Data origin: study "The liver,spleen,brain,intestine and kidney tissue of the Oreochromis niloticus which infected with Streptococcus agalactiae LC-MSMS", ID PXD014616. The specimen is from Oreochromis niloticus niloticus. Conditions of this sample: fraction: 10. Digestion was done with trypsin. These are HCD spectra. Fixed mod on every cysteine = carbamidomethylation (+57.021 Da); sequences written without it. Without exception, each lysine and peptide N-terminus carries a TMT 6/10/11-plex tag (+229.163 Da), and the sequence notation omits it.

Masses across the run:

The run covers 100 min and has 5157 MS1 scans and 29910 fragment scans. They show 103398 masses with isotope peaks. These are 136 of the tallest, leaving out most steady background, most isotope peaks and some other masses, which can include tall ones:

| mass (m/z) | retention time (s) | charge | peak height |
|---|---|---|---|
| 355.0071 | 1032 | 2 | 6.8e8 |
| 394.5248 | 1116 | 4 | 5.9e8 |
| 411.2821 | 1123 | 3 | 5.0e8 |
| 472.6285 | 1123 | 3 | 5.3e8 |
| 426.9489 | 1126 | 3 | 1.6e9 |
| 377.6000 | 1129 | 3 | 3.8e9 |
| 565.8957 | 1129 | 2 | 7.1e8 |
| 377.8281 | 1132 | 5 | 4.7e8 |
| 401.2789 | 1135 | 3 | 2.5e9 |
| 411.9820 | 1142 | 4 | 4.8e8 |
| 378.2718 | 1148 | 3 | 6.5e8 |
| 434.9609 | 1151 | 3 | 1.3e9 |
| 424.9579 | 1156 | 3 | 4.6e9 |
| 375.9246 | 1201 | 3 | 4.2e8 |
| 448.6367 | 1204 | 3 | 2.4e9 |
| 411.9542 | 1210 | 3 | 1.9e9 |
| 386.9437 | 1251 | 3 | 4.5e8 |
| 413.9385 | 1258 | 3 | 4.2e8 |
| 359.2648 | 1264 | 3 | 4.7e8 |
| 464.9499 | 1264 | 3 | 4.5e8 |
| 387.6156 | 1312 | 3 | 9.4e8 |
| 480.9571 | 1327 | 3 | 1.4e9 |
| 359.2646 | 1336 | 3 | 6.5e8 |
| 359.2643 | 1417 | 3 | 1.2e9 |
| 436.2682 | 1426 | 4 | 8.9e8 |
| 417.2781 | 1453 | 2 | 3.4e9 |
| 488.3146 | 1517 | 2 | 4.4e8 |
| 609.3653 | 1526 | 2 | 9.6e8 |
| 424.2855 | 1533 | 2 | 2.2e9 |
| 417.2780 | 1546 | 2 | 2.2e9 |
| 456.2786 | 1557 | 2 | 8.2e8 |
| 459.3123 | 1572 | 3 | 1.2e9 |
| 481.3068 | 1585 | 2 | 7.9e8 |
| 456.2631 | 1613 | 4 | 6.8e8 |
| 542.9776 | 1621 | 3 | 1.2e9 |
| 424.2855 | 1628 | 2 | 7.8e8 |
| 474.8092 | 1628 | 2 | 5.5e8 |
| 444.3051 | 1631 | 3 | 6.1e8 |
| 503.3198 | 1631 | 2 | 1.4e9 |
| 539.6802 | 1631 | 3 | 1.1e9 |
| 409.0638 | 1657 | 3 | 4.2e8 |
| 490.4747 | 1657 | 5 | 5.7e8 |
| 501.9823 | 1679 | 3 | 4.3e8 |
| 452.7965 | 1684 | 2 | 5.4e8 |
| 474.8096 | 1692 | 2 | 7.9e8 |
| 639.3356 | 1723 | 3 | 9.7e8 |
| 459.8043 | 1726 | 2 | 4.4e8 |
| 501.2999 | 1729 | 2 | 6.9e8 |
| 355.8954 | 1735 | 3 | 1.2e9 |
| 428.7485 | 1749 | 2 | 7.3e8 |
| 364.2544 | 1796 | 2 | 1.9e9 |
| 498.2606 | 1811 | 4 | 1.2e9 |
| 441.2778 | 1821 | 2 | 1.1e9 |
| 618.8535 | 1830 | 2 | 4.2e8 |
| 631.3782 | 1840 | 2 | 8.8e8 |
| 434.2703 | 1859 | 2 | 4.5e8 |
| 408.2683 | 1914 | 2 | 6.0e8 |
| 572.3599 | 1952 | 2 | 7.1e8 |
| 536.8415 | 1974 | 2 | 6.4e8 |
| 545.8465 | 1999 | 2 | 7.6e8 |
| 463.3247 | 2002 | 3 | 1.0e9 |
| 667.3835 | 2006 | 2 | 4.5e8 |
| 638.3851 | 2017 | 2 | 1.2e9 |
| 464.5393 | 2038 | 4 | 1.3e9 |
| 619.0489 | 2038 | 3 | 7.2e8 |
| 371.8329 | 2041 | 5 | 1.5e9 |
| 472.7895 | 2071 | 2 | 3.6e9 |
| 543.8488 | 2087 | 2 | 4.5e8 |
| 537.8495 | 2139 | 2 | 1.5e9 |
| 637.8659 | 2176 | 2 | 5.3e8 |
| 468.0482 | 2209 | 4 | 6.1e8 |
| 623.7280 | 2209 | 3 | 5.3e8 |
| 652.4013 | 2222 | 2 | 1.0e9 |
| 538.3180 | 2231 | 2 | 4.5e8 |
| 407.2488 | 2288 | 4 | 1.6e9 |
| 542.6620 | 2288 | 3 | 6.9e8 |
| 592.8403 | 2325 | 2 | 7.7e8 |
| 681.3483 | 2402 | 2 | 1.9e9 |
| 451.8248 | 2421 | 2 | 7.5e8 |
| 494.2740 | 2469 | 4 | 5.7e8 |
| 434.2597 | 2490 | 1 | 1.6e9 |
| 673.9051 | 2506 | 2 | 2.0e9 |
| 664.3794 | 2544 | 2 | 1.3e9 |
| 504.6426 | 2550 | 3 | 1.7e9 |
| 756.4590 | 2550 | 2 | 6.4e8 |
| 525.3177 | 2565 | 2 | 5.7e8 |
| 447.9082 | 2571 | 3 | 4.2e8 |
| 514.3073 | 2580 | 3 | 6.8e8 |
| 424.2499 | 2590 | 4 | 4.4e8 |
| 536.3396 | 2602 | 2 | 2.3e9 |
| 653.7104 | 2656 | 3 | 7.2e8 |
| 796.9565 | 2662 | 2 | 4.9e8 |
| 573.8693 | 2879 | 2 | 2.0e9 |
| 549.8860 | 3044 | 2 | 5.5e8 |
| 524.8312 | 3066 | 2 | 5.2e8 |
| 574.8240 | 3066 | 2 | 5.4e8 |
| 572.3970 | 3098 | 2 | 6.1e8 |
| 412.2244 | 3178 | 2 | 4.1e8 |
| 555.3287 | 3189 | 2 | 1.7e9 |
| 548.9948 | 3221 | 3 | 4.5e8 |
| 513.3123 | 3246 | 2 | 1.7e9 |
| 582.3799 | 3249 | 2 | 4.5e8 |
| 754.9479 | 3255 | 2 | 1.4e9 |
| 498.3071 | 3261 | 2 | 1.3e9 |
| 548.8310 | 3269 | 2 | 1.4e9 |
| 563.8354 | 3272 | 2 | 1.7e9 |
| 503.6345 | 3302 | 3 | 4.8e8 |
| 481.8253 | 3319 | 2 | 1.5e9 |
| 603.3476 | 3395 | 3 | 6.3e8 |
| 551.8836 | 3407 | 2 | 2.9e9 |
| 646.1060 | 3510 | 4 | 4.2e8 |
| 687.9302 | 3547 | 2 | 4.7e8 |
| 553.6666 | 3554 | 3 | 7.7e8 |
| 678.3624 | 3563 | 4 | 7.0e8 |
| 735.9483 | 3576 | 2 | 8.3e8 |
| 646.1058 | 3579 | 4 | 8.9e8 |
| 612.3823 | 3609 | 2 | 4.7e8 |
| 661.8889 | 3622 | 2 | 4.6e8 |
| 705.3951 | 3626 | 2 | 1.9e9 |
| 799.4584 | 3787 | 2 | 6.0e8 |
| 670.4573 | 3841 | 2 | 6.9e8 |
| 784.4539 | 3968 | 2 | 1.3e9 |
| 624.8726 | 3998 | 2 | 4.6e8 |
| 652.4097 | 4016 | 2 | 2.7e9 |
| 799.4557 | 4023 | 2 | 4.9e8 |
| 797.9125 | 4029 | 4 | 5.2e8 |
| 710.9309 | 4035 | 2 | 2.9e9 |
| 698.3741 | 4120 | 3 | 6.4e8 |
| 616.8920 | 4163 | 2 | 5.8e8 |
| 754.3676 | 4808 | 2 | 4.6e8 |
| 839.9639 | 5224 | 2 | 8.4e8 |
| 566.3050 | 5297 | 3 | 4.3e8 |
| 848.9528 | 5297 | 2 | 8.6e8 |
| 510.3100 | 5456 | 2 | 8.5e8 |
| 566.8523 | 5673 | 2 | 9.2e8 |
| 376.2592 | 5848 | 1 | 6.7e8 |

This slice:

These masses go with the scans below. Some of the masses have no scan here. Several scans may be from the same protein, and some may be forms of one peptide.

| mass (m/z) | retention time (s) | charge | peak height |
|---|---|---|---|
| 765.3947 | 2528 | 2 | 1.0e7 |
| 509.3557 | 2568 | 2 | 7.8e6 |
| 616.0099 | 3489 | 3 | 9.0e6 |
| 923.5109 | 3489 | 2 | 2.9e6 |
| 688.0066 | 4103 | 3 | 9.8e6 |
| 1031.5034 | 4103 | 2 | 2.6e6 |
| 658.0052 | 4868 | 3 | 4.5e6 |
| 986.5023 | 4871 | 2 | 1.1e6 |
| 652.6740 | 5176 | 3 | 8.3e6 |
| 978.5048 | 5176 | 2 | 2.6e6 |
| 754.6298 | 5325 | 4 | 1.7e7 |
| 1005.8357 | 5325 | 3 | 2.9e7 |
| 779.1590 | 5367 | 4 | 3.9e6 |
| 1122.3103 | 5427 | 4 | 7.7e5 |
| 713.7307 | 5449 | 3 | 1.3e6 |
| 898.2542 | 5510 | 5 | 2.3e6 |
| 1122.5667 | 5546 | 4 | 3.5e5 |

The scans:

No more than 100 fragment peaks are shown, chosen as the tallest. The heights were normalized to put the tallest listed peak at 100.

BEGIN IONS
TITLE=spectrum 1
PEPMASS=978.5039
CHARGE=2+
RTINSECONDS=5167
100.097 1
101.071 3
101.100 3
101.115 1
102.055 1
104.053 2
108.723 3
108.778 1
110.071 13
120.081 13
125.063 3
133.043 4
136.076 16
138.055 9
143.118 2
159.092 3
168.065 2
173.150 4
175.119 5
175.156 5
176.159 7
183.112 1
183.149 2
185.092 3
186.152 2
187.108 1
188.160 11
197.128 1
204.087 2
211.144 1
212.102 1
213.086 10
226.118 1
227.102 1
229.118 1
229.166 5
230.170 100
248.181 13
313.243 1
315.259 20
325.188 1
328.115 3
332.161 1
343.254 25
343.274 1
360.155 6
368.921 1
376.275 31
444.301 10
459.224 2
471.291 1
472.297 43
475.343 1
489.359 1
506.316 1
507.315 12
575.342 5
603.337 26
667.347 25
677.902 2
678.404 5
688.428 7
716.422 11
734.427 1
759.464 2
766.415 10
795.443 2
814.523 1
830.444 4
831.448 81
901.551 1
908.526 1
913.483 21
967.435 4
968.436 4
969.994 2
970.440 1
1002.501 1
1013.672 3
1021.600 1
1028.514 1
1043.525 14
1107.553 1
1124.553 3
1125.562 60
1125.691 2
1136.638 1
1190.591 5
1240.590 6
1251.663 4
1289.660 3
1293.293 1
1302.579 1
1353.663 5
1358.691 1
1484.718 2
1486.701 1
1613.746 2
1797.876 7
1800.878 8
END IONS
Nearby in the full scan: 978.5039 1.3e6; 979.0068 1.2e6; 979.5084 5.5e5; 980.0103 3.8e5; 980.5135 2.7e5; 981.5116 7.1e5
Matches:
* LEMLDPDFVCMK	99%
Source protein: Prosaposin (PSAP, I3JUC5)
Fragment annotation: 230.17 -> whole tag; 831.45 -> b5; 1125.56 -> y7; 472.30 -> b2; 376.28 -> y1; 603.34 -> b3; 343.25 -> b1; 667.35 -> y3; 913.48 -> y5; 315.26 -> a1; 1043.53 -> b7; 120.08 -> imm(F); 507.32 -> y2; 716.42 -> b4; 444.30 -> a2; 766.42 -> y4; 213.09 -> internal DP; 688.43 -> a4; 1240.59 -> y8; 360.16 -> internal PDF; 575.34 -> a3; 1353.66 -> y9; 1190.59 -> b8; 133.04 -> imm(C(cam)); 1289.66 -> b9; 328.12 -> internal DPD; 185.09 -> internal DP-CO; 1613.75 -> y11; 104.05 -> imm(M); 459.22 -> internal PDFV; 1484.72 -> y10; 969.99 -> p-NH3 2+; 229.12 -> internal LD; 1028.51 -> y6; 1107.55 -> y7-H2O; 102.06 -> imm(E)

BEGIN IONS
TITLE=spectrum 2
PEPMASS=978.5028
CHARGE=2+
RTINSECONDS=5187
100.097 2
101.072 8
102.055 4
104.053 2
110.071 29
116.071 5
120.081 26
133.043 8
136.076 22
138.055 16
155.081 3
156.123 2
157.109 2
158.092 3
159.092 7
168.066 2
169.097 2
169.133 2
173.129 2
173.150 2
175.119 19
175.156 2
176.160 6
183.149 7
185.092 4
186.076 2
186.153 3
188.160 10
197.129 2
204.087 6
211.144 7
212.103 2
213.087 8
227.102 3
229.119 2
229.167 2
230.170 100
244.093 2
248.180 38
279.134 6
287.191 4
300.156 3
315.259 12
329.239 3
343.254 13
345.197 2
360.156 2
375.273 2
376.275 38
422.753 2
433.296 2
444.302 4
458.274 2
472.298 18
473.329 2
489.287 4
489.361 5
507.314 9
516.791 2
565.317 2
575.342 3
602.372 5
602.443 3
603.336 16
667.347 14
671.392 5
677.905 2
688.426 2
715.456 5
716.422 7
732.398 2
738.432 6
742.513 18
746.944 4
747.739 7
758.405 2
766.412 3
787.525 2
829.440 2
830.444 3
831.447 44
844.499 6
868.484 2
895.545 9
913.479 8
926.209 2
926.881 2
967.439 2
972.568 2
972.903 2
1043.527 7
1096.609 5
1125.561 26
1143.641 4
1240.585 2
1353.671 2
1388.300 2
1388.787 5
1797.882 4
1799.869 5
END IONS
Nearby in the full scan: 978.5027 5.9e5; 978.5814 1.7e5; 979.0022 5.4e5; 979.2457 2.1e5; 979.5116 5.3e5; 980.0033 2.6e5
The same precursor as scan 1 and at about the same time. Recurring here: that scan's y1, y2, y3, y4, y5, y7, y8 and y9.
Matches:
* LEMLDPDFVCMK	99%
Source protein: Prosaposin (PSAP, I3JUC5)
Fragment annotation: 230.17 -> whole tag; 831.45 -> b5; 376.28 -> y1; 1125.56 -> y7; 120.08 -> imm(F); 472.30 -> b2; 603.34 -> b3; 667.35 -> y3; 343.25 -> b1; 315.26 -> a1; 507.31 -> y2; 133.04 -> imm(C(cam)); 913.48 -> y5; 716.42 -> b4; 1043.53 -> b7; 444.30 -> a2; 102.06 -> imm(E); 575.34 -> a3; 766.41 -> y4; 688.43 -> a4; 104.05 -> imm(M); 360.16 -> internal MLD; 1240.59 -> y8; 1353.67 -> y9

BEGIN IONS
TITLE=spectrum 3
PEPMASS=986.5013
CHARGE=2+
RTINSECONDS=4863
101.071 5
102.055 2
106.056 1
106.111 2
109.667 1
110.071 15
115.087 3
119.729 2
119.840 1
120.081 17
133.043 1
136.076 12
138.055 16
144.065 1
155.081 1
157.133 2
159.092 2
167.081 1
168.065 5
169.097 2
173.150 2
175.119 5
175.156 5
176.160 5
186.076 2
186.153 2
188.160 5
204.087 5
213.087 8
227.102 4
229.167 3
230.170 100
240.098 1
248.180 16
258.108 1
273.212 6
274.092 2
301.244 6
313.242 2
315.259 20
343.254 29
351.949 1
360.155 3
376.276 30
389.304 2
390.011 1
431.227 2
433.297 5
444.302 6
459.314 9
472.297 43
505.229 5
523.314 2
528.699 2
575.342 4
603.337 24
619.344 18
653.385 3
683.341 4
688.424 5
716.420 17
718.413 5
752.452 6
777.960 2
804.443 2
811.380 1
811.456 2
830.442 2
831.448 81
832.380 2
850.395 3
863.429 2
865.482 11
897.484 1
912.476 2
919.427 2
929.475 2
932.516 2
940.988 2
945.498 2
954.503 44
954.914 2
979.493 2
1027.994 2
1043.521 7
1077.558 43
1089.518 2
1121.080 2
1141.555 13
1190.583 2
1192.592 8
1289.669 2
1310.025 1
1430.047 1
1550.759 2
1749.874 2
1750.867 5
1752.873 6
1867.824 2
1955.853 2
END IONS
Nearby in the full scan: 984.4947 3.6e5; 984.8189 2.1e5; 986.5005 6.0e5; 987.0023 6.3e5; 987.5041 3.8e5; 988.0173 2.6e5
Against scan 1, the neutral mass is about 15.99 Da heavier. Recurring here: scan 1's b1, b2, b3, b4, b5, b7, b9 and y1. Shifted by that mass: that scan's y2 to 523.31, y3 to 683.34, y5 to 929.48, y7 to 1141.56.
Matches:
* LEMLDPDFVCM(ox)K	99%
Source protein: Prosaposin (PSAP, I3JUC5)
Fragment annotation: 230.17 -> whole tag; 831.45 -> b5; 954.50 -> p-CH4SO 2+; 472.30 -> b2; 1077.56 -> y7-CH4SO; 376.28 -> y1; 343.25 -> b1; 603.34 -> b3; 315.26 -> a1; 619.34 -> y3-CH4SO; 716.42 -> b4; 120.08 -> imm(F); 1141.56 -> y7; 865.48 -> y5-CH4SO; 459.31 -> y2-CH4SO; 1192.59 -> y8-CH4SO; 1043.52 -> b7; 444.30 -> a2; 688.42 -> a4; 718.41 -> y4-CH4SO; 575.34 -> a3; 683.34 -> y3; 360.16 -> internal PDF; 929.48 -> y5; 102.06 -> imm(E); 1289.67 -> b9; 523.31 -> y2; 133.04 -> imm(C(cam))

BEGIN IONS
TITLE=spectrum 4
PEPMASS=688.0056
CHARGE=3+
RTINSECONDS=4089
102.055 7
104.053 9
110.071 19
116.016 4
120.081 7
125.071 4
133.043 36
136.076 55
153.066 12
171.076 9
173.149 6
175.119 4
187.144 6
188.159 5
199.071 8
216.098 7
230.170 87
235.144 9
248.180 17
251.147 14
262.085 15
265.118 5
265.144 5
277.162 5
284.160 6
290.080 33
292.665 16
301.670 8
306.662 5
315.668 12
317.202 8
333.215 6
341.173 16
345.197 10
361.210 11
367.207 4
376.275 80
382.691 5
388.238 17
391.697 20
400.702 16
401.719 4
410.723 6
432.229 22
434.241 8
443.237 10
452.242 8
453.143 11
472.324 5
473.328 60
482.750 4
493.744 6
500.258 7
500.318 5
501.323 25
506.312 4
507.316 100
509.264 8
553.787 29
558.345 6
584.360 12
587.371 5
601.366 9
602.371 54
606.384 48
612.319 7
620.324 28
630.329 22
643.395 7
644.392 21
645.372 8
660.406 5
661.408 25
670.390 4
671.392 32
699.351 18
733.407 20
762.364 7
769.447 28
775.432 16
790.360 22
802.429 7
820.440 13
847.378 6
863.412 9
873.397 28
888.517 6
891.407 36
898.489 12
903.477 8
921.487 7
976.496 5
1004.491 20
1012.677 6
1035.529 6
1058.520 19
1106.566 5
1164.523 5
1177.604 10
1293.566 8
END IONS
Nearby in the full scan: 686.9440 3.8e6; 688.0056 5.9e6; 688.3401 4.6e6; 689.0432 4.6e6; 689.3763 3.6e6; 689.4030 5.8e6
Matches:
* DSPTCTICEYVMK	99%
Source protein: Prosaposin (PSAP, I3JUC5)
Fragment annotation: 507.32 -> y2; 230.17 -> whole tag; 376.28 -> y1; 136.08 -> imm(Y); 606.38 -> y3; 891.41 -> b6; 133.04 -> imm(C(cam)); 873.40 -> b6-H2O; 769.45 -> y4; 630.33 -> b4; 790.36 -> b5; 432.23 -> b2; 1004.49 -> b7; 1058.52 -> y6; 898.49 -> y5; 453.14 -> internal CEY; 345.20 -> b1; 863.41 -> a6; 104.05 -> imm(M); 1293.57 -> b9; 317.20 -> a1; 102.06 -> imm(E); 612.32 -> b4-H2O; 762.36 -> a5; 976.50 -> a7; 1164.52 -> b8

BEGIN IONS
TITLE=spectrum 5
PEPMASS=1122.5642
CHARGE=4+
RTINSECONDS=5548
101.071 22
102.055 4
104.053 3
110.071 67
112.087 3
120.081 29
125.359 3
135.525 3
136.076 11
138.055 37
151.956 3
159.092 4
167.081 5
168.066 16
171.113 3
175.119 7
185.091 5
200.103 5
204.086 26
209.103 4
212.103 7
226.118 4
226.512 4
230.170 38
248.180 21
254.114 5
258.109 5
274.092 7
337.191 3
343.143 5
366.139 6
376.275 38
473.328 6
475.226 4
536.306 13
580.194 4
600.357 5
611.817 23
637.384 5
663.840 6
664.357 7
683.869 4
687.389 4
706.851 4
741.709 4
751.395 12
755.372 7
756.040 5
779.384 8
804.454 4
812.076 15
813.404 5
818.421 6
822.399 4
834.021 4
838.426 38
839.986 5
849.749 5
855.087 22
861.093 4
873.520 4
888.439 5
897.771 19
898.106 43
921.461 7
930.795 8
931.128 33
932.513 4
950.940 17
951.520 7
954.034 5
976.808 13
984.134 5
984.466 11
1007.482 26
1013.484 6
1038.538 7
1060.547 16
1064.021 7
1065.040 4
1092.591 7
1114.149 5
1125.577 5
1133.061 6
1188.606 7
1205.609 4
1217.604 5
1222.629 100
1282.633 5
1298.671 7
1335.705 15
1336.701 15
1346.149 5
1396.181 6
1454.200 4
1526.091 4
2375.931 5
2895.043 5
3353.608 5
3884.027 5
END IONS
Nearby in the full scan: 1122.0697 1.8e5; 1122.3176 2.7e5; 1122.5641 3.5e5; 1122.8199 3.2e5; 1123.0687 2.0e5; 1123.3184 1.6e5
Matches:
* QLESMLEQHSTEEEIIHAVEQVCSILPSSLSSQCK via the M+2 peak	95%
Source protein: Prosaposin (PSAP, I3JUC5)
Fragment annotation: 1222.63 -> y9; 110.07 -> imm(H); 898.11 -> b21 3+ 13C; 838.43 -> y5; 230.17 -> whole tag; 376.28 -> y1; 931.13 -> b22 3+ 13C; 1007.48 -> b15 2+; 611.82 -> y9 2+; 101.07 -> imm(Q); 855.09 -> b20 3+; 897.77 -> b21 3+; 950.94 -> b14 2+; 1060.55 -> b7; 1336.70 -> y10 13C; 1335.71 -> y10; 812.08 -> b19 3+; 536.31 -> y2; 751.40 -> y4; 984.47 -> b23 3+ 13C; 930.80 -> b22 3+; 755.37 -> b17 3+; 1064.02 -> b16 2+; 1188.61 -> b8; 951.52 -> y6; 664.36 -> y3; 1038.54 -> y7; 818.42 -> b5; 185.09 -> internal PS; 258.11 -> internal EQ; 984.13 -> b23 3+; 1346.15 -> b21 2+; 600.36 -> b3; 1217.60 -> b19 2+; 1125.58 -> y8; 167.08 -> internal PS-H2O; 1205.61 -> y9-NH3; 687.39 -> b4; 209.10 -> internal HA; 706.85 -> b10 2+; 102.06 -> imm(E); 104.05 -> imm(M); 171.11 -> internal AV

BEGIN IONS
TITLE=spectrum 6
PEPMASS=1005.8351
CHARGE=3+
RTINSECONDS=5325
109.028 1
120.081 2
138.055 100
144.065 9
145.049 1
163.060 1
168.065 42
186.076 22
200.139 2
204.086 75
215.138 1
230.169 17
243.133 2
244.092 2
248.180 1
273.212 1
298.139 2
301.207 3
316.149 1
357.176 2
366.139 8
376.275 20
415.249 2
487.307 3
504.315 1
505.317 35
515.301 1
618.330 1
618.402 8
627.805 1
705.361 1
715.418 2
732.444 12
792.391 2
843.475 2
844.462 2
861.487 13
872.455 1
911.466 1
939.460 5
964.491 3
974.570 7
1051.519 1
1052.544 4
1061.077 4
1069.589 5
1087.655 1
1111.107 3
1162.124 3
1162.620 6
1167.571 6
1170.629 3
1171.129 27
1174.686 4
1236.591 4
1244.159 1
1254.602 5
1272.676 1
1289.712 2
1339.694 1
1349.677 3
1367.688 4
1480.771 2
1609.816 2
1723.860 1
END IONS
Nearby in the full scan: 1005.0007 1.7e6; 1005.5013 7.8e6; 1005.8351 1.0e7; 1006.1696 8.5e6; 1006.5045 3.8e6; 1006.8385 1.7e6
Matches:
* AN(HexNAc2Hex2Fuc1)SSFIDSLIENIEK via the M+1 peak	90%
Source protein: Prosaposin (PSAP, I3JUC5)
Fragment annotation: 138.06 -> HexNAc fragment; 204.09 -> HexNAc; 168.07 -> HexNAc-2H2O; 505.32 -> y2; 1171.13 -> Y1 2+; 186.08 -> HexNAc-H2O; 376.28 -> y1; 230.17 -> whole tag; 861.49 -> y5; 732.44 -> y4; 144.07 -> HexNAc fragment; 618.40 -> y3; 366.14 -> HexHexNAc; 974.57 -> y6; 1069.59 -> Y0 2+; 1174.69 -> y8; 301.21 -> b1; 487.31 -> y2-H2O; 964.49 -> b7; 120.08 -> imm(F); 844.46 -> y5-NH3; 357.18 -> internal IEN; 243.13 -> internal IE; 1289.71 -> y9; 843.48 -> y5-H2O; 244.09 -> internal EN; 298.14 -> internal IDS-H2O; 715.42 -> y4-NH3; 415.25 -> b2; 273.21 -> a1; 1272.68 -> y9-NH3; 316.15 -> internal IDS; 215.14 -> internal IE-CO; 1244.16 -> Y1+Fuc 2+; 1051.52 -> b8; 1087.66 -> y7

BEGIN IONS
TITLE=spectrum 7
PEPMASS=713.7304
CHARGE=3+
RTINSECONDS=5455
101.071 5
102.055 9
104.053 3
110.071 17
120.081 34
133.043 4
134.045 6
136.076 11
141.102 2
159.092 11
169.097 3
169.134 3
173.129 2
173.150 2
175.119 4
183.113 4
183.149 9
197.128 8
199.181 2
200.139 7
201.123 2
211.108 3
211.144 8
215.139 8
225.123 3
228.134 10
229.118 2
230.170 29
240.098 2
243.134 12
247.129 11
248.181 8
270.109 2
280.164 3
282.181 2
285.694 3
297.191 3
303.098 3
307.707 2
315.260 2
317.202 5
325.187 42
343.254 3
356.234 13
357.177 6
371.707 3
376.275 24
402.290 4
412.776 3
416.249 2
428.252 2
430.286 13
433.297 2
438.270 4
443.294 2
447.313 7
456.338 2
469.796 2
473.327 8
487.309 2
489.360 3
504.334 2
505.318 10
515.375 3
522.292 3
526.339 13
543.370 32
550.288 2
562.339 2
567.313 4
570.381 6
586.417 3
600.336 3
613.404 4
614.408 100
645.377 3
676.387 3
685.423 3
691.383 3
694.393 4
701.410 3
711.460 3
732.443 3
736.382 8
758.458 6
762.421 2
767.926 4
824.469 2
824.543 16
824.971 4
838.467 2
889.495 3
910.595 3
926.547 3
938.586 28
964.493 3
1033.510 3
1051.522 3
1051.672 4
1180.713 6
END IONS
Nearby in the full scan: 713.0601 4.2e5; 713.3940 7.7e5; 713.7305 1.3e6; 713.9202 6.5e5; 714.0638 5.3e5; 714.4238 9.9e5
Matches:
* ANSSFIDSLIENIEK via the M+1 peak	70%
Source protein: Prosaposin (PSAP, I3JUC5), if the peptide is right
Fragment annotation: 120.08 -> imm(F); 230.17 -> whole tag; 376.28 -> y1; 505.32 -> y2; 102.06 -> imm(E); 736.38 -> b5; 1051.52 -> b8; 964.49 -> b7; 732.44 -> y4; 1033.51 -> b8-H2O; 487.31 -> y2-H2O

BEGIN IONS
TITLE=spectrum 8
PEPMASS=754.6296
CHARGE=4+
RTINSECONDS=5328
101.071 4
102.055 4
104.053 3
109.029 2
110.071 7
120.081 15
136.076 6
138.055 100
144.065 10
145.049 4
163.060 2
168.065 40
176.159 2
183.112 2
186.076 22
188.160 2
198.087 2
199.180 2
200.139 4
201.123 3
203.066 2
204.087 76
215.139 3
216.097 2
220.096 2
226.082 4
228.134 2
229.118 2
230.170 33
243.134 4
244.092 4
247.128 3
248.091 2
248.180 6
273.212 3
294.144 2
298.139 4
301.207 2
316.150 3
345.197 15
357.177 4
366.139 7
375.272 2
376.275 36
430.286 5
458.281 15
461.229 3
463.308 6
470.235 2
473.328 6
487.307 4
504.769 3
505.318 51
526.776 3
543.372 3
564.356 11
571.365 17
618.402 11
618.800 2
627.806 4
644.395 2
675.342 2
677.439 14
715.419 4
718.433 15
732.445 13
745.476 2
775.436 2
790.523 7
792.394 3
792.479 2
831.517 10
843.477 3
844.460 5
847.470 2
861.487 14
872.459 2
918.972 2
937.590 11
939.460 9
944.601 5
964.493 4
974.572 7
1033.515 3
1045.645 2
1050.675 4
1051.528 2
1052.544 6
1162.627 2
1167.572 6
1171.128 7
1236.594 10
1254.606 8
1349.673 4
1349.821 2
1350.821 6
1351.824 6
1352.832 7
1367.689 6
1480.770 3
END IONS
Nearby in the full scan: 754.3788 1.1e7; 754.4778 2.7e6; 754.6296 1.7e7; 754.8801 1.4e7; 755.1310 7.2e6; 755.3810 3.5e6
Matches: unassigned

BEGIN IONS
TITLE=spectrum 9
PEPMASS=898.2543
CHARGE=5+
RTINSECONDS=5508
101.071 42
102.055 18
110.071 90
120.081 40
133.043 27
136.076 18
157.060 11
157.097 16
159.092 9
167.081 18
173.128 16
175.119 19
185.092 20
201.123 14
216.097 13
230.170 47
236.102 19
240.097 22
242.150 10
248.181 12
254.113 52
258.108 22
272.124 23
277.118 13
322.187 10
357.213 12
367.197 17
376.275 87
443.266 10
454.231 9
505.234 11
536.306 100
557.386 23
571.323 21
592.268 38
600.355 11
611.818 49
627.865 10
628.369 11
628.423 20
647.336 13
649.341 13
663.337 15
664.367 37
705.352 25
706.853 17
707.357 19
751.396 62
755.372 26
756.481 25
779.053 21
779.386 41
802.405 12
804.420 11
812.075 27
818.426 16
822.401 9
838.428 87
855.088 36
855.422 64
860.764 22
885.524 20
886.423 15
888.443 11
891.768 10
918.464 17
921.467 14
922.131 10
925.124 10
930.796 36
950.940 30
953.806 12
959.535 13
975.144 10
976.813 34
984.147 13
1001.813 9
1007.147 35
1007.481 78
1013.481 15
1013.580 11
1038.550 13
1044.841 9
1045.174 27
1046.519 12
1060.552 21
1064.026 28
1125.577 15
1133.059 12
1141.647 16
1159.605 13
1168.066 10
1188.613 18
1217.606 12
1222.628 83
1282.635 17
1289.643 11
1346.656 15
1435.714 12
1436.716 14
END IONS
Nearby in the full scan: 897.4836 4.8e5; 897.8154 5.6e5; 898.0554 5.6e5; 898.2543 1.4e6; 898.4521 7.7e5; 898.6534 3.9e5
Matches:
* QLESMLEQHSTEEEIIHAVEQVCSILPSSLSSQCK via the M+2 peak	90%
* QLESMLEQHSTEEEIIHAVEQ(deam)VCSILPSSLSSQCK via the M+1 peak	5%
Deamidation and a 13C precursor both add about 1 Da.
Source protein: Prosaposin (PSAP, I3JUC5)
Fragment annotation for the leading candidate: 536.31 -> y2; 110.07 -> imm(H); 838.43 -> y5; 376.28 -> y1; 1222.63 -> y9; 1007.48 -> b15 2+; 855.42 -> b20 3+ 13C; 751.40 -> y4; 254.11 -> internal PSS-H2O; 611.82 -> y9 2+; 230.17 -> whole tag; 101.07 -> imm(Q); 779.39 -> b18 3+ 13C; 664.37 -> y3; 855.09 -> b20 3+; 930.80 -> b22 3+; 950.94 -> b14 2+; 1064.03 -> b16 2+; 133.04 -> imm(C(cam)); 812.08 -> b19 3+; 755.37 -> b17 3+; 272.12 -> internal PSS; 240.10 -> internal EQ-H2O; 258.11 -> internal EQ; 779.05 -> b18 3+; 1060.55 -> b7; 185.09 -> internal PS; 707.36 -> b10 2+ 13C; 1188.61 -> b8; 102.06 -> imm(E); 167.08 -> internal PS-H2O; 367.20 -> y4-H2O 2+; 706.85 -> b10 2+; 818.43 -> b5; 157.10 -> internal PS-CO; 173.13 -> internal SI-CO; 886.42 -> b13 2+; 663.34 -> b9 2+; 1125.58 -> y8; 201.12 -> internal SI; 984.15 -> b23 3+; 647.34 -> y3-NH3; 216.10 -> internal SQ; 1038.55 -> y7; 1217.61 -> b19 2+; 600.36 -> b3; 1168.07 -> b18 2+; 322.19 -> internal IHA

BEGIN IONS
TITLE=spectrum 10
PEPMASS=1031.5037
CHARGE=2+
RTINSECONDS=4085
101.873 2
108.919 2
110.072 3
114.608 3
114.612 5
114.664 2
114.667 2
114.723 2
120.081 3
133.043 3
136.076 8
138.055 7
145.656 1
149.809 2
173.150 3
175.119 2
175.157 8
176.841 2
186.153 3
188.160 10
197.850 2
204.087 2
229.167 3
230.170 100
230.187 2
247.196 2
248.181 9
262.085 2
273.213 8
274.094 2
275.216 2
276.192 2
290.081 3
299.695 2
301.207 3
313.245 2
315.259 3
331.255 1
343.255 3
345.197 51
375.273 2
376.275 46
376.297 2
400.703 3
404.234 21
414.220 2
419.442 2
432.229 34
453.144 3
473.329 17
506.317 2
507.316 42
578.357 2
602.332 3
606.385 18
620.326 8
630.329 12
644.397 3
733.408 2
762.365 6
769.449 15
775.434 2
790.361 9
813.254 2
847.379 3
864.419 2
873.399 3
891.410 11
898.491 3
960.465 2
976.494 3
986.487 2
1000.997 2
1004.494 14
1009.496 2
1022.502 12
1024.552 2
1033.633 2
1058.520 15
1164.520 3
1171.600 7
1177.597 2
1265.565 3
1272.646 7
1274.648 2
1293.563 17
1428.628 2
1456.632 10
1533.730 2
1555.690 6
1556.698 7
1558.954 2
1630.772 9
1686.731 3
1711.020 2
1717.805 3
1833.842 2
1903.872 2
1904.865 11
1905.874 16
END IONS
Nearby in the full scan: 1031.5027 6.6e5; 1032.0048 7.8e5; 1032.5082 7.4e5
The same neutral mass as scan 4, in a different charge state and at about the same time. Recurring here: scan 4's b8, b9, y1, y2, y3, y4, y5 and y6.
Matches:
* DSPTCTICEYVMK	99%
Source protein: Prosaposin (PSAP, I3JUC5)
Fragment annotation: 230.17 -> whole tag; 345.20 -> b1; 376.28 -> y1; 507.32 -> y2; 432.23 -> b2; 404.23 -> a2; 606.39 -> y3; 1293.56 -> b9; 1058.52 -> y6; 769.45 -> y4; 1004.49 -> b7; 1022.50 -> p-H2O 2+; 630.33 -> b4; 891.41 -> b6; 1456.63 -> b10; 790.36 -> b5; 1630.77 -> y11; 136.08 -> imm(Y); 1171.60 -> y7; 1556.70 -> b11 13C; 1272.65 -> y8; 1555.69 -> b11; 762.37 -> a5; 1717.81 -> y12; 290.08 -> internal CE; 898.49 -> y5; 873.40 -> b6-H2O; 133.04 -> imm(C(cam)); 1265.57 -> a9; 1164.52 -> b8; 1686.73 -> b12; 602.33 -> a4; 453.14 -> internal CEY; 976.49 -> a7; 986.49 -> b7-H2O; 1428.63 -> a10; 1533.73 -> y10; 262.09 -> internal TC; 414.22 -> b2-H2O

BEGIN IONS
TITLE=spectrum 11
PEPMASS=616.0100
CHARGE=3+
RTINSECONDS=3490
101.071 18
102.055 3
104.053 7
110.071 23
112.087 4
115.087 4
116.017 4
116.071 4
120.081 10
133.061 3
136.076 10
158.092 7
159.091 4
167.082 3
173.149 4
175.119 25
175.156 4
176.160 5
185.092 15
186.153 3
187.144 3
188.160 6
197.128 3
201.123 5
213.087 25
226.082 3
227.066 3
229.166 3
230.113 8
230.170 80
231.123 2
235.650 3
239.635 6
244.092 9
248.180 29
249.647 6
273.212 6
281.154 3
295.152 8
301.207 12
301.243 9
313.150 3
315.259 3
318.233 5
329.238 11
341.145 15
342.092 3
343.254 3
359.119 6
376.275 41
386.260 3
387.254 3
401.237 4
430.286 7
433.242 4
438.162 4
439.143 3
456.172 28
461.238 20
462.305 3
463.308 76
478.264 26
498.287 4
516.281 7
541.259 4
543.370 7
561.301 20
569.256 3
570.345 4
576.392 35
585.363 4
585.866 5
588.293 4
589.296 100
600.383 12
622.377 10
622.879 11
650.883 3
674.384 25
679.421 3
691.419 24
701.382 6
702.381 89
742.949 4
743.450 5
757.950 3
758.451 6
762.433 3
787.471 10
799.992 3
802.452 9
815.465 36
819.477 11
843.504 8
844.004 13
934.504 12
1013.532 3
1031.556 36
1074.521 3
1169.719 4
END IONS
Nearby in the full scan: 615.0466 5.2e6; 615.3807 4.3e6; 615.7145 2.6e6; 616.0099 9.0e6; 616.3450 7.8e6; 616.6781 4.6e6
Matches:
* ACQLIPDQDLSK	99%
Source protein: Prosaposin (PSAP, I3JUC5)
Fragment annotation: 589.30 -> b3; 702.38 -> b4; 230.17 -> whole tag; 463.31 -> y2; 376.28 -> y1; 1031.56 -> y7; 815.47 -> b5; 576.39 -> y3; 456.17 -> internal PDQD; 213.09 -> internal PD; 674.38 -> a4; 691.42 -> y4; 561.30 -> a3; 461.24 -> b2; 101.07 -> imm(Q); 341.15 -> internal PDQ; 185.09 -> internal PD-CO; 934.50 -> y6; 301.21 -> b1; 819.48 -> y5; 787.47 -> a5; 802.45 -> y5-NH3; 244.09 -> internal DQ; 516.28 -> y7 2+; 359.12 -> internal DQD; 273.21 -> a1; 201.12 -> internal LS; 401.24 -> y5-H2O 2+; 433.24 -> a2; 569.26 -> internal PDQDL

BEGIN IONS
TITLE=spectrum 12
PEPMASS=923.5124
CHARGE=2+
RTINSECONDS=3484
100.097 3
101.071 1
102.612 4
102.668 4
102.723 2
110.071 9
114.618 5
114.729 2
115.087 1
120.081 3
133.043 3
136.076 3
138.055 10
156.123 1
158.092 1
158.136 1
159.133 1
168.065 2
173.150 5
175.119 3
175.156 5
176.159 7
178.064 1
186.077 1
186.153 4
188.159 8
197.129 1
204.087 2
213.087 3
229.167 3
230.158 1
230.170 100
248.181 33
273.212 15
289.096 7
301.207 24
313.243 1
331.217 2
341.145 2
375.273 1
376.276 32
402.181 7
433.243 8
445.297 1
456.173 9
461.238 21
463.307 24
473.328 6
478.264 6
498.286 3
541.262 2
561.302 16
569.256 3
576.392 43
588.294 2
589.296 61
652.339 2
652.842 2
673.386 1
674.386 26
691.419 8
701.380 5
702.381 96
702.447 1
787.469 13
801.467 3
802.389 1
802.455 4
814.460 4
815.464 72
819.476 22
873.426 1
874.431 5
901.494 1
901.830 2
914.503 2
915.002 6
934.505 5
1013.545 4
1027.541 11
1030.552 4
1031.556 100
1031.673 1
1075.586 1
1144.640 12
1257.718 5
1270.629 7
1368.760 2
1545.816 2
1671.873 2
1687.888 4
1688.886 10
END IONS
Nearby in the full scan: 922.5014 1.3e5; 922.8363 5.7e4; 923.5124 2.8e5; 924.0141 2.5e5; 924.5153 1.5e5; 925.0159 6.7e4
The same neutral mass as scan 11, at another charge and at about the same time. The peaks in common include scan 11's b5, y1, y2, y3, y4, y5, y6 and y7.
Matches:
* ACQLIPDQDLSK	99%
Source protein: Prosaposin (PSAP, I3JUC5)
Fragment annotation: 230.17 -> whole tag; 1031.56 -> y7; 702.38 -> b4; 815.46 -> b5; 589.30 -> b3; 576.39 -> y3; 376.28 -> y1; 674.39 -> y4-NH3; 463.31 -> y2; 301.21 -> b1; 819.48 -> y5; 461.24 -> b2; 561.30 -> a3; 273.21 -> a1; 787.47 -> a5; 1144.64 -> y8; 1027.54 -> b7; 456.17 -> internal PDQD; 433.24 -> a2; 691.42 -> y4; 1270.63 -> b9; 289.10 -> internal CQ; 402.18 -> internal CQL; 915.00 -> p-NH3 2+; 1257.72 -> y9; 934.51 -> y6; 802.46 -> y5-NH3; 1013.55 -> y7-H2O; 133.04 -> imm(C(cam)); 213.09 -> internal PD; 569.26 -> internal PDQDL; 801.47 -> y5-H2O; 341.15 -> internal PDQ; 1368.76 -> y10-NH3; 914.50 -> p-H2O 2+; 1545.82 -> y11; 101.07 -> imm(Q); 445.30 -> y2-H2O

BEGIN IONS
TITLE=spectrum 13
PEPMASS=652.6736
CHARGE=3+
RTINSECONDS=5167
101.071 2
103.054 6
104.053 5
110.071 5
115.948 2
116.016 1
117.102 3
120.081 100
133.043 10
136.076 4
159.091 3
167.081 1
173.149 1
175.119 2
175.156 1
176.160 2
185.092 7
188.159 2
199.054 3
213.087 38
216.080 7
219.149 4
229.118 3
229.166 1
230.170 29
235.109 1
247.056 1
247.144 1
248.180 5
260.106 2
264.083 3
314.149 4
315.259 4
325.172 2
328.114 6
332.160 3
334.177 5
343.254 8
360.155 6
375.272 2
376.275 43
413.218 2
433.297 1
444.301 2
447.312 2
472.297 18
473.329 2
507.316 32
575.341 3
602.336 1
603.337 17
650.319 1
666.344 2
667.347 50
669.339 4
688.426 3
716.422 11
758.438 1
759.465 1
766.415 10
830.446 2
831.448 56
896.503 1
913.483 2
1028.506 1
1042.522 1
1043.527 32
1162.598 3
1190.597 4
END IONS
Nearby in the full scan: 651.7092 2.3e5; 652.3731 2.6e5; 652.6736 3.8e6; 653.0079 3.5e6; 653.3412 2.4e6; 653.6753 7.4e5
Same neutral mass as scan 1, at another charge and at about the same time. Shared peaks include scan 1's b7, b8, y1, y2, y3, y4, y5 and y6.
Matches:
* LEMLDPDFVCMK	99%
Source protein: Prosaposin (PSAP, I3JUC5)
Fragment annotation: 120.08 -> imm(F); 831.45 -> b5; 667.35 -> y3; 376.28 -> y1; 213.09 -> internal DP; 507.32 -> y2; 1043.53 -> b7; 230.17 -> whole tag; 472.30 -> b2; 603.34 -> b3; 716.42 -> b4; 766.42 -> y4; 133.04 -> imm(C(cam)); 343.25 -> b1; 185.09 -> internal DP-CO; 360.16 -> internal PDF; 328.11 -> internal DPD; 104.05 -> imm(M); 334.18 -> y3 2+; 1190.60 -> b8; 219.15 -> internal FV-CO; 315.26 -> a1; 688.43 -> a4; 229.12 -> internal LD; 1162.60 -> a8; 575.34 -> a3; 913.48 -> y5; 444.30 -> a2; 260.11 -> internal VC; 650.32 -> y3-NH3; 247.14 -> internal FV; 1028.51 -> y6

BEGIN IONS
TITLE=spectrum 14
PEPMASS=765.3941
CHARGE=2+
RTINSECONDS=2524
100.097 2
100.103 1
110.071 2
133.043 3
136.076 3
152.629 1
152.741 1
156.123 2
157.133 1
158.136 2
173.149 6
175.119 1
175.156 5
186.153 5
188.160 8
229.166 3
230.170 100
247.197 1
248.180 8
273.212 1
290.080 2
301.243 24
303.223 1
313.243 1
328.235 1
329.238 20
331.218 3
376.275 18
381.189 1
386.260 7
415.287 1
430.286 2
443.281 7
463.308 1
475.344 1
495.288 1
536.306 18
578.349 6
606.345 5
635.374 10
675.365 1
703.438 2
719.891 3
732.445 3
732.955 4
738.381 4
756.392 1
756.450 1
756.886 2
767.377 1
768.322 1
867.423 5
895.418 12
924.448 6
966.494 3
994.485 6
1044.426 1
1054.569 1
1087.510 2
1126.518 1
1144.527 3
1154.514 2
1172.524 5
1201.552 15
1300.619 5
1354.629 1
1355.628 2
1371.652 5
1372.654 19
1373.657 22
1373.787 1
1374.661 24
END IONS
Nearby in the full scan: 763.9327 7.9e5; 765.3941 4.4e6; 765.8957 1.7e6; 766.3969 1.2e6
Matches:
* VGGYCEVCK	99%
Source protein: Prosaposin (PSAP, I3JUC5)
Fragment annotation: 230.17 -> whole tag; 301.24 -> a1; 329.24 -> b1; 376.28 -> y1; 536.31 -> y2; 1201.55 -> y8; 895.42 -> b6; 635.37 -> y3; 443.28 -> b3; 386.26 -> b2; 994.49 -> b7; 924.45 -> y5; 578.35 -> a4; 606.35 -> b4; 867.42 -> a6; 136.08 -> imm(Y); 133.04 -> imm(C(cam)); 1144.53 -> y7; 966.49 -> a7; 1154.51 -> b8; 756.89 -> p-NH3 2+; 1087.51 -> y6; 415.29 -> a3; 1126.52 -> y7-H2O; 756.39 -> p-H2O 2+

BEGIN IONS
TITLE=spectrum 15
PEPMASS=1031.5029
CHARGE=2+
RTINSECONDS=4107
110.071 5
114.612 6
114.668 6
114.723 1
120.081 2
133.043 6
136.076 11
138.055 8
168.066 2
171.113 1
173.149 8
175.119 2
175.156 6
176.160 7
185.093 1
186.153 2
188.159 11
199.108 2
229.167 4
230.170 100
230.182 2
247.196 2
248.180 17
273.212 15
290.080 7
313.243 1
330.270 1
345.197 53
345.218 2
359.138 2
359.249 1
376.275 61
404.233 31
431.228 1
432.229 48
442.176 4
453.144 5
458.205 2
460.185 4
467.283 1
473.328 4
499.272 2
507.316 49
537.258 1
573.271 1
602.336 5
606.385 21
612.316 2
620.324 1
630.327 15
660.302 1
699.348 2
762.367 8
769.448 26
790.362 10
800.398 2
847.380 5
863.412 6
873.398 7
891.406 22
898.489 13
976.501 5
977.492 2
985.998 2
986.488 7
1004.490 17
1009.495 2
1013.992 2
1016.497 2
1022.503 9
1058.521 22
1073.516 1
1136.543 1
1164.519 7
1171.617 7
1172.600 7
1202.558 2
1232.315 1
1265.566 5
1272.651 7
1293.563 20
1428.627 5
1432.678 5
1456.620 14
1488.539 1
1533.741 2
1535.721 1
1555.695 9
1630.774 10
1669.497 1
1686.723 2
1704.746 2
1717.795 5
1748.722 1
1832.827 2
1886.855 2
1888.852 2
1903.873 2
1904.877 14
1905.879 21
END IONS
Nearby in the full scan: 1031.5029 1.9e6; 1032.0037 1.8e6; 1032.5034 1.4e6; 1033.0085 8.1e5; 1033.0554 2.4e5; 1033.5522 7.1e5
Same precursor as scan 10 and at about the same time. Shared peaks include scan 10's y4, y5, y6, y7, y8, y10, y11 and y12.
Matches:
* DSPTCTICEYVMK	99%
Source protein: Prosaposin (PSAP, I3JUC5)
Fragment annotation: 230.17 -> whole tag; 376.28 -> y1; 345.20 -> b1; 507.32 -> y2; 432.23 -> b2; 404.23 -> a2; 769.45 -> y4; 1058.52 -> y6; 891.41 -> b6; 606.39 -> y3; 1293.56 -> b9; 1004.49 -> b7; 630.33 -> b4; 1456.62 -> b10; 898.49 -> y5; 136.08 -> imm(Y); 1630.77 -> y11; 790.36 -> b5; 1022.50 -> p-H2O 2+; 1555.70 -> b11; 762.37 -> a5; 1171.62 -> y7; 290.08 -> internal CE; 873.40 -> b6-H2O; 1164.52 -> b8; 1272.65 -> y8; 986.49 -> b7-H2O; 133.04 -> imm(C(cam)); 863.41 -> a6; 1432.68 -> y9; 976.50 -> a7; 453.14 -> internal CEY; 1717.80 -> y12; 602.34 -> a4; 1428.63 -> a10; 1265.57 -> a9; 460.19 -> internal PTCT; 1686.72 -> b12; 199.11 -> internal PT; 1533.74 -> y10; 359.14 -> internal PTC; 612.32 -> b4-H2O; 573.27 -> internal PTCTI; 171.11 -> internal PT-CO; 359.25 -> y1-NH3; 185.09 -> internal SP

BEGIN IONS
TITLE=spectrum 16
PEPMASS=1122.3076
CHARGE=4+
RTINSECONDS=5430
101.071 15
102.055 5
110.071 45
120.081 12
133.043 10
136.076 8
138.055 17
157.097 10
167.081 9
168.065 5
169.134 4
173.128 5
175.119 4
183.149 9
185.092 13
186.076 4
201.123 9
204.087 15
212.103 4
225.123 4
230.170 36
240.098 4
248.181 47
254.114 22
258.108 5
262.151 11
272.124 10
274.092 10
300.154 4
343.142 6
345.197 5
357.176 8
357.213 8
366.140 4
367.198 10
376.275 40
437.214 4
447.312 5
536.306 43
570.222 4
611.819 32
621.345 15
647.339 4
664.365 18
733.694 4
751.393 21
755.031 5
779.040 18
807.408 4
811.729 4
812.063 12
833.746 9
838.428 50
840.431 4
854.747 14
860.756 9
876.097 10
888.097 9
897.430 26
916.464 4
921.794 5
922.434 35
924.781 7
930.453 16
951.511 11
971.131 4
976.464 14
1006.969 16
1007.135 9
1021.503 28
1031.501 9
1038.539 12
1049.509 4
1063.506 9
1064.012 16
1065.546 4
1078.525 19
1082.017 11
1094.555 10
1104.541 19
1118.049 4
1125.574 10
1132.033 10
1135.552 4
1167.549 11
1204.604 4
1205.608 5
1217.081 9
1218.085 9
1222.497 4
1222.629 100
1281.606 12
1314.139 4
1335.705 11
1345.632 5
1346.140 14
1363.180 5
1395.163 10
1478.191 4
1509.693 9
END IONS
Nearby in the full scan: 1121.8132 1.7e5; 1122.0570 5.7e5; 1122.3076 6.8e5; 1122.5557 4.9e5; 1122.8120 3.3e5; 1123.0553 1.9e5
Matches:
* QLESMLEQHSTEEEIIHAVEQVCSILPSSLSSQCK via the M+1 peak	50%
* QLESMLEQHSTEEEIIHAVEQ(deam)VCSILPSSLSSQCK	15%
* QLESMLEQ(deam)HSTEEEIIHAVEQVCSILPSSLSSQCK	15%
* Q(deam)LESMLEQHSTEEEIIHAVEQVCSILPSSLSSQCK	10%
Deamidation and a 13C precursor both add about 1 Da.
Source protein: Prosaposin (PSAP, I3JUC5)
Fragment annotation for the leading candidate: 1222.63 -> y9; 838.43 -> y5; 110.07 -> imm(H); 536.31 -> y2; 376.28 -> y1; 230.17 -> whole tag; 611.82 -> y9 2+; 1021.50 -> y7-NH3; 254.11 -> internal PSS-H2O; 751.39 -> y4; 779.04 -> b18 3+; 664.37 -> y3; 1064.01 -> b16 2+; 101.07 -> imm(Q); 1346.14 -> b21 2+; 1038.54 -> y7; 812.06 -> b19 3+; 1335.71 -> y10; 951.51 -> y6; 272.12 -> internal PSS; 367.20 -> y4-H2O 2+; 133.04 -> imm(C(cam)); 1125.57 -> y8; 357.18 -> internal VEQ; 1205.61 -> y9-NH3; 102.06 -> imm(E); 647.34 -> y3-NH3; 1204.60 -> y9-H2O; 437.21 -> internal HAVE; 300.15 -> internal AVE

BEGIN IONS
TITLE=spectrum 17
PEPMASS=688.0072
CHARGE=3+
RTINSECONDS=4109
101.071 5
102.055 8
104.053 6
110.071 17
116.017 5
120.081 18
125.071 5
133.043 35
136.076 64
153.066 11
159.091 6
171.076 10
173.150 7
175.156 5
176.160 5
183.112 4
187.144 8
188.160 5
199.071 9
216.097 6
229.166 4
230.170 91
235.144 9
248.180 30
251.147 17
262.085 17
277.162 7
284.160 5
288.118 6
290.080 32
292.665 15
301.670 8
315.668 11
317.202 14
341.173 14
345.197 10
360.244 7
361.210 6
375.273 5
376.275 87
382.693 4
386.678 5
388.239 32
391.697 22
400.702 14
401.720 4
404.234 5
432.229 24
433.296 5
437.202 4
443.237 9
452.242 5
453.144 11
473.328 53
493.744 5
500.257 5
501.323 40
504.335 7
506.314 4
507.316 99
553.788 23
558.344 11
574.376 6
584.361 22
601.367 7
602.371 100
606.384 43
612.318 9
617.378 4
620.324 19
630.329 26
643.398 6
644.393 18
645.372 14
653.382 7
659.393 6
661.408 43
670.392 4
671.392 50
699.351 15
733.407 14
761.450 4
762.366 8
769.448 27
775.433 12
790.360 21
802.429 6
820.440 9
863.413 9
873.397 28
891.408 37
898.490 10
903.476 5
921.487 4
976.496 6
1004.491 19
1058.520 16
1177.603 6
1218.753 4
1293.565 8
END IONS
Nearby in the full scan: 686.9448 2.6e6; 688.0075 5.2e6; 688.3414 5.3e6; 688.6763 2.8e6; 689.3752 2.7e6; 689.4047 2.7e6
Same precursor as scan 4 and at about the same time. Recurring here: that scan's b7, b9, y1, y2, y3, y4, y5 and y6.
Matches:
* DSPTCTICEYVMK	99%
Source protein: Prosaposin (PSAP, I3JUC5)
Fragment annotation: 507.32 -> y2; 230.17 -> whole tag; 376.28 -> y1; 136.08 -> imm(Y); 606.38 -> y3; 891.41 -> b6; 133.04 -> imm(C(cam)); 873.40 -> b6-H2O; 769.45 -> y4; 630.33 -> b4; 432.23 -> b2; 790.36 -> b5; 1004.49 -> b7; 1058.52 -> y6; 317.20 -> a1; 453.14 -> internal CEY; 898.49 -> y5; 345.20 -> b1; 863.41 -> a6; 612.32 -> b4-H2O; 102.06 -> imm(E); 1293.57 -> b9; 762.37 -> a5; 976.50 -> a7; 104.05 -> imm(M); 404.23 -> a2

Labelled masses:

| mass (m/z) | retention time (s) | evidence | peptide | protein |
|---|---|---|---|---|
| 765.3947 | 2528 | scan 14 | VGGYCEVCK | PSAP |
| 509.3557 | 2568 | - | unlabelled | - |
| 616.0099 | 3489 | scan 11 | ACQLIPDQDLSK | PSAP |
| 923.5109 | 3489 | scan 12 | ACQLIPDQDLSK | PSAP |
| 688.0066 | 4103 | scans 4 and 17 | DSPTCTICEYVMK | PSAP |
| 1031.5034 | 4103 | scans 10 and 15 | DSPTCTICEYVMK | PSAP |
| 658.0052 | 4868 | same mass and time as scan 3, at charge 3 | LEMLDPDFVCM(ox)K | PSAP |
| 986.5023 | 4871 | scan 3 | LEMLDPDFVCM(ox)K | PSAP |
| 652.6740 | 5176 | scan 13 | LEMLDPDFVCMK | PSAP |
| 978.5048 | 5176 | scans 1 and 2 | LEMLDPDFVCMK | PSAP |
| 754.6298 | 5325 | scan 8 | unlabelled | - |
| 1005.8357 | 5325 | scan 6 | AN(HexNAc2Hex2Fuc1)SSFIDSLIENIEK via the M+1 peak | PSAP |
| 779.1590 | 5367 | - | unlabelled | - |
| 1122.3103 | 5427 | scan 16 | QLESMLEQHSTEEEIIHAVEQVCSILPSSLSSQCK via the M+1 peak (uncertain) | PSAP |
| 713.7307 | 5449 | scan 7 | ANSSFIDSLIENIEK via the M+1 peak (uncertain) | PSAP, if the peptide is right |
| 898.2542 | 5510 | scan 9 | QLESMLEQHSTEEEIIHAVEQVCSILPSSLSSQCK via the M+2 peak | PSAP |
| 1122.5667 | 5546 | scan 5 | QLESMLEQHSTEEEIIHAVEQVCSILPSSLSSQCK via the M+2 peak | PSAP |

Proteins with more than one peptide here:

- Scans 1, 2, 3, 4, 5, 6, 9, 10, 11, 12, 13, 14, 15, 16 and 17: 6 peptides of Prosaposin (PSAP, I3JUC5). These scans cover residues 91-102, 217-231, 327-374, 422-430 and 484-495 of its 541 residues. Scan 7 may belong here too.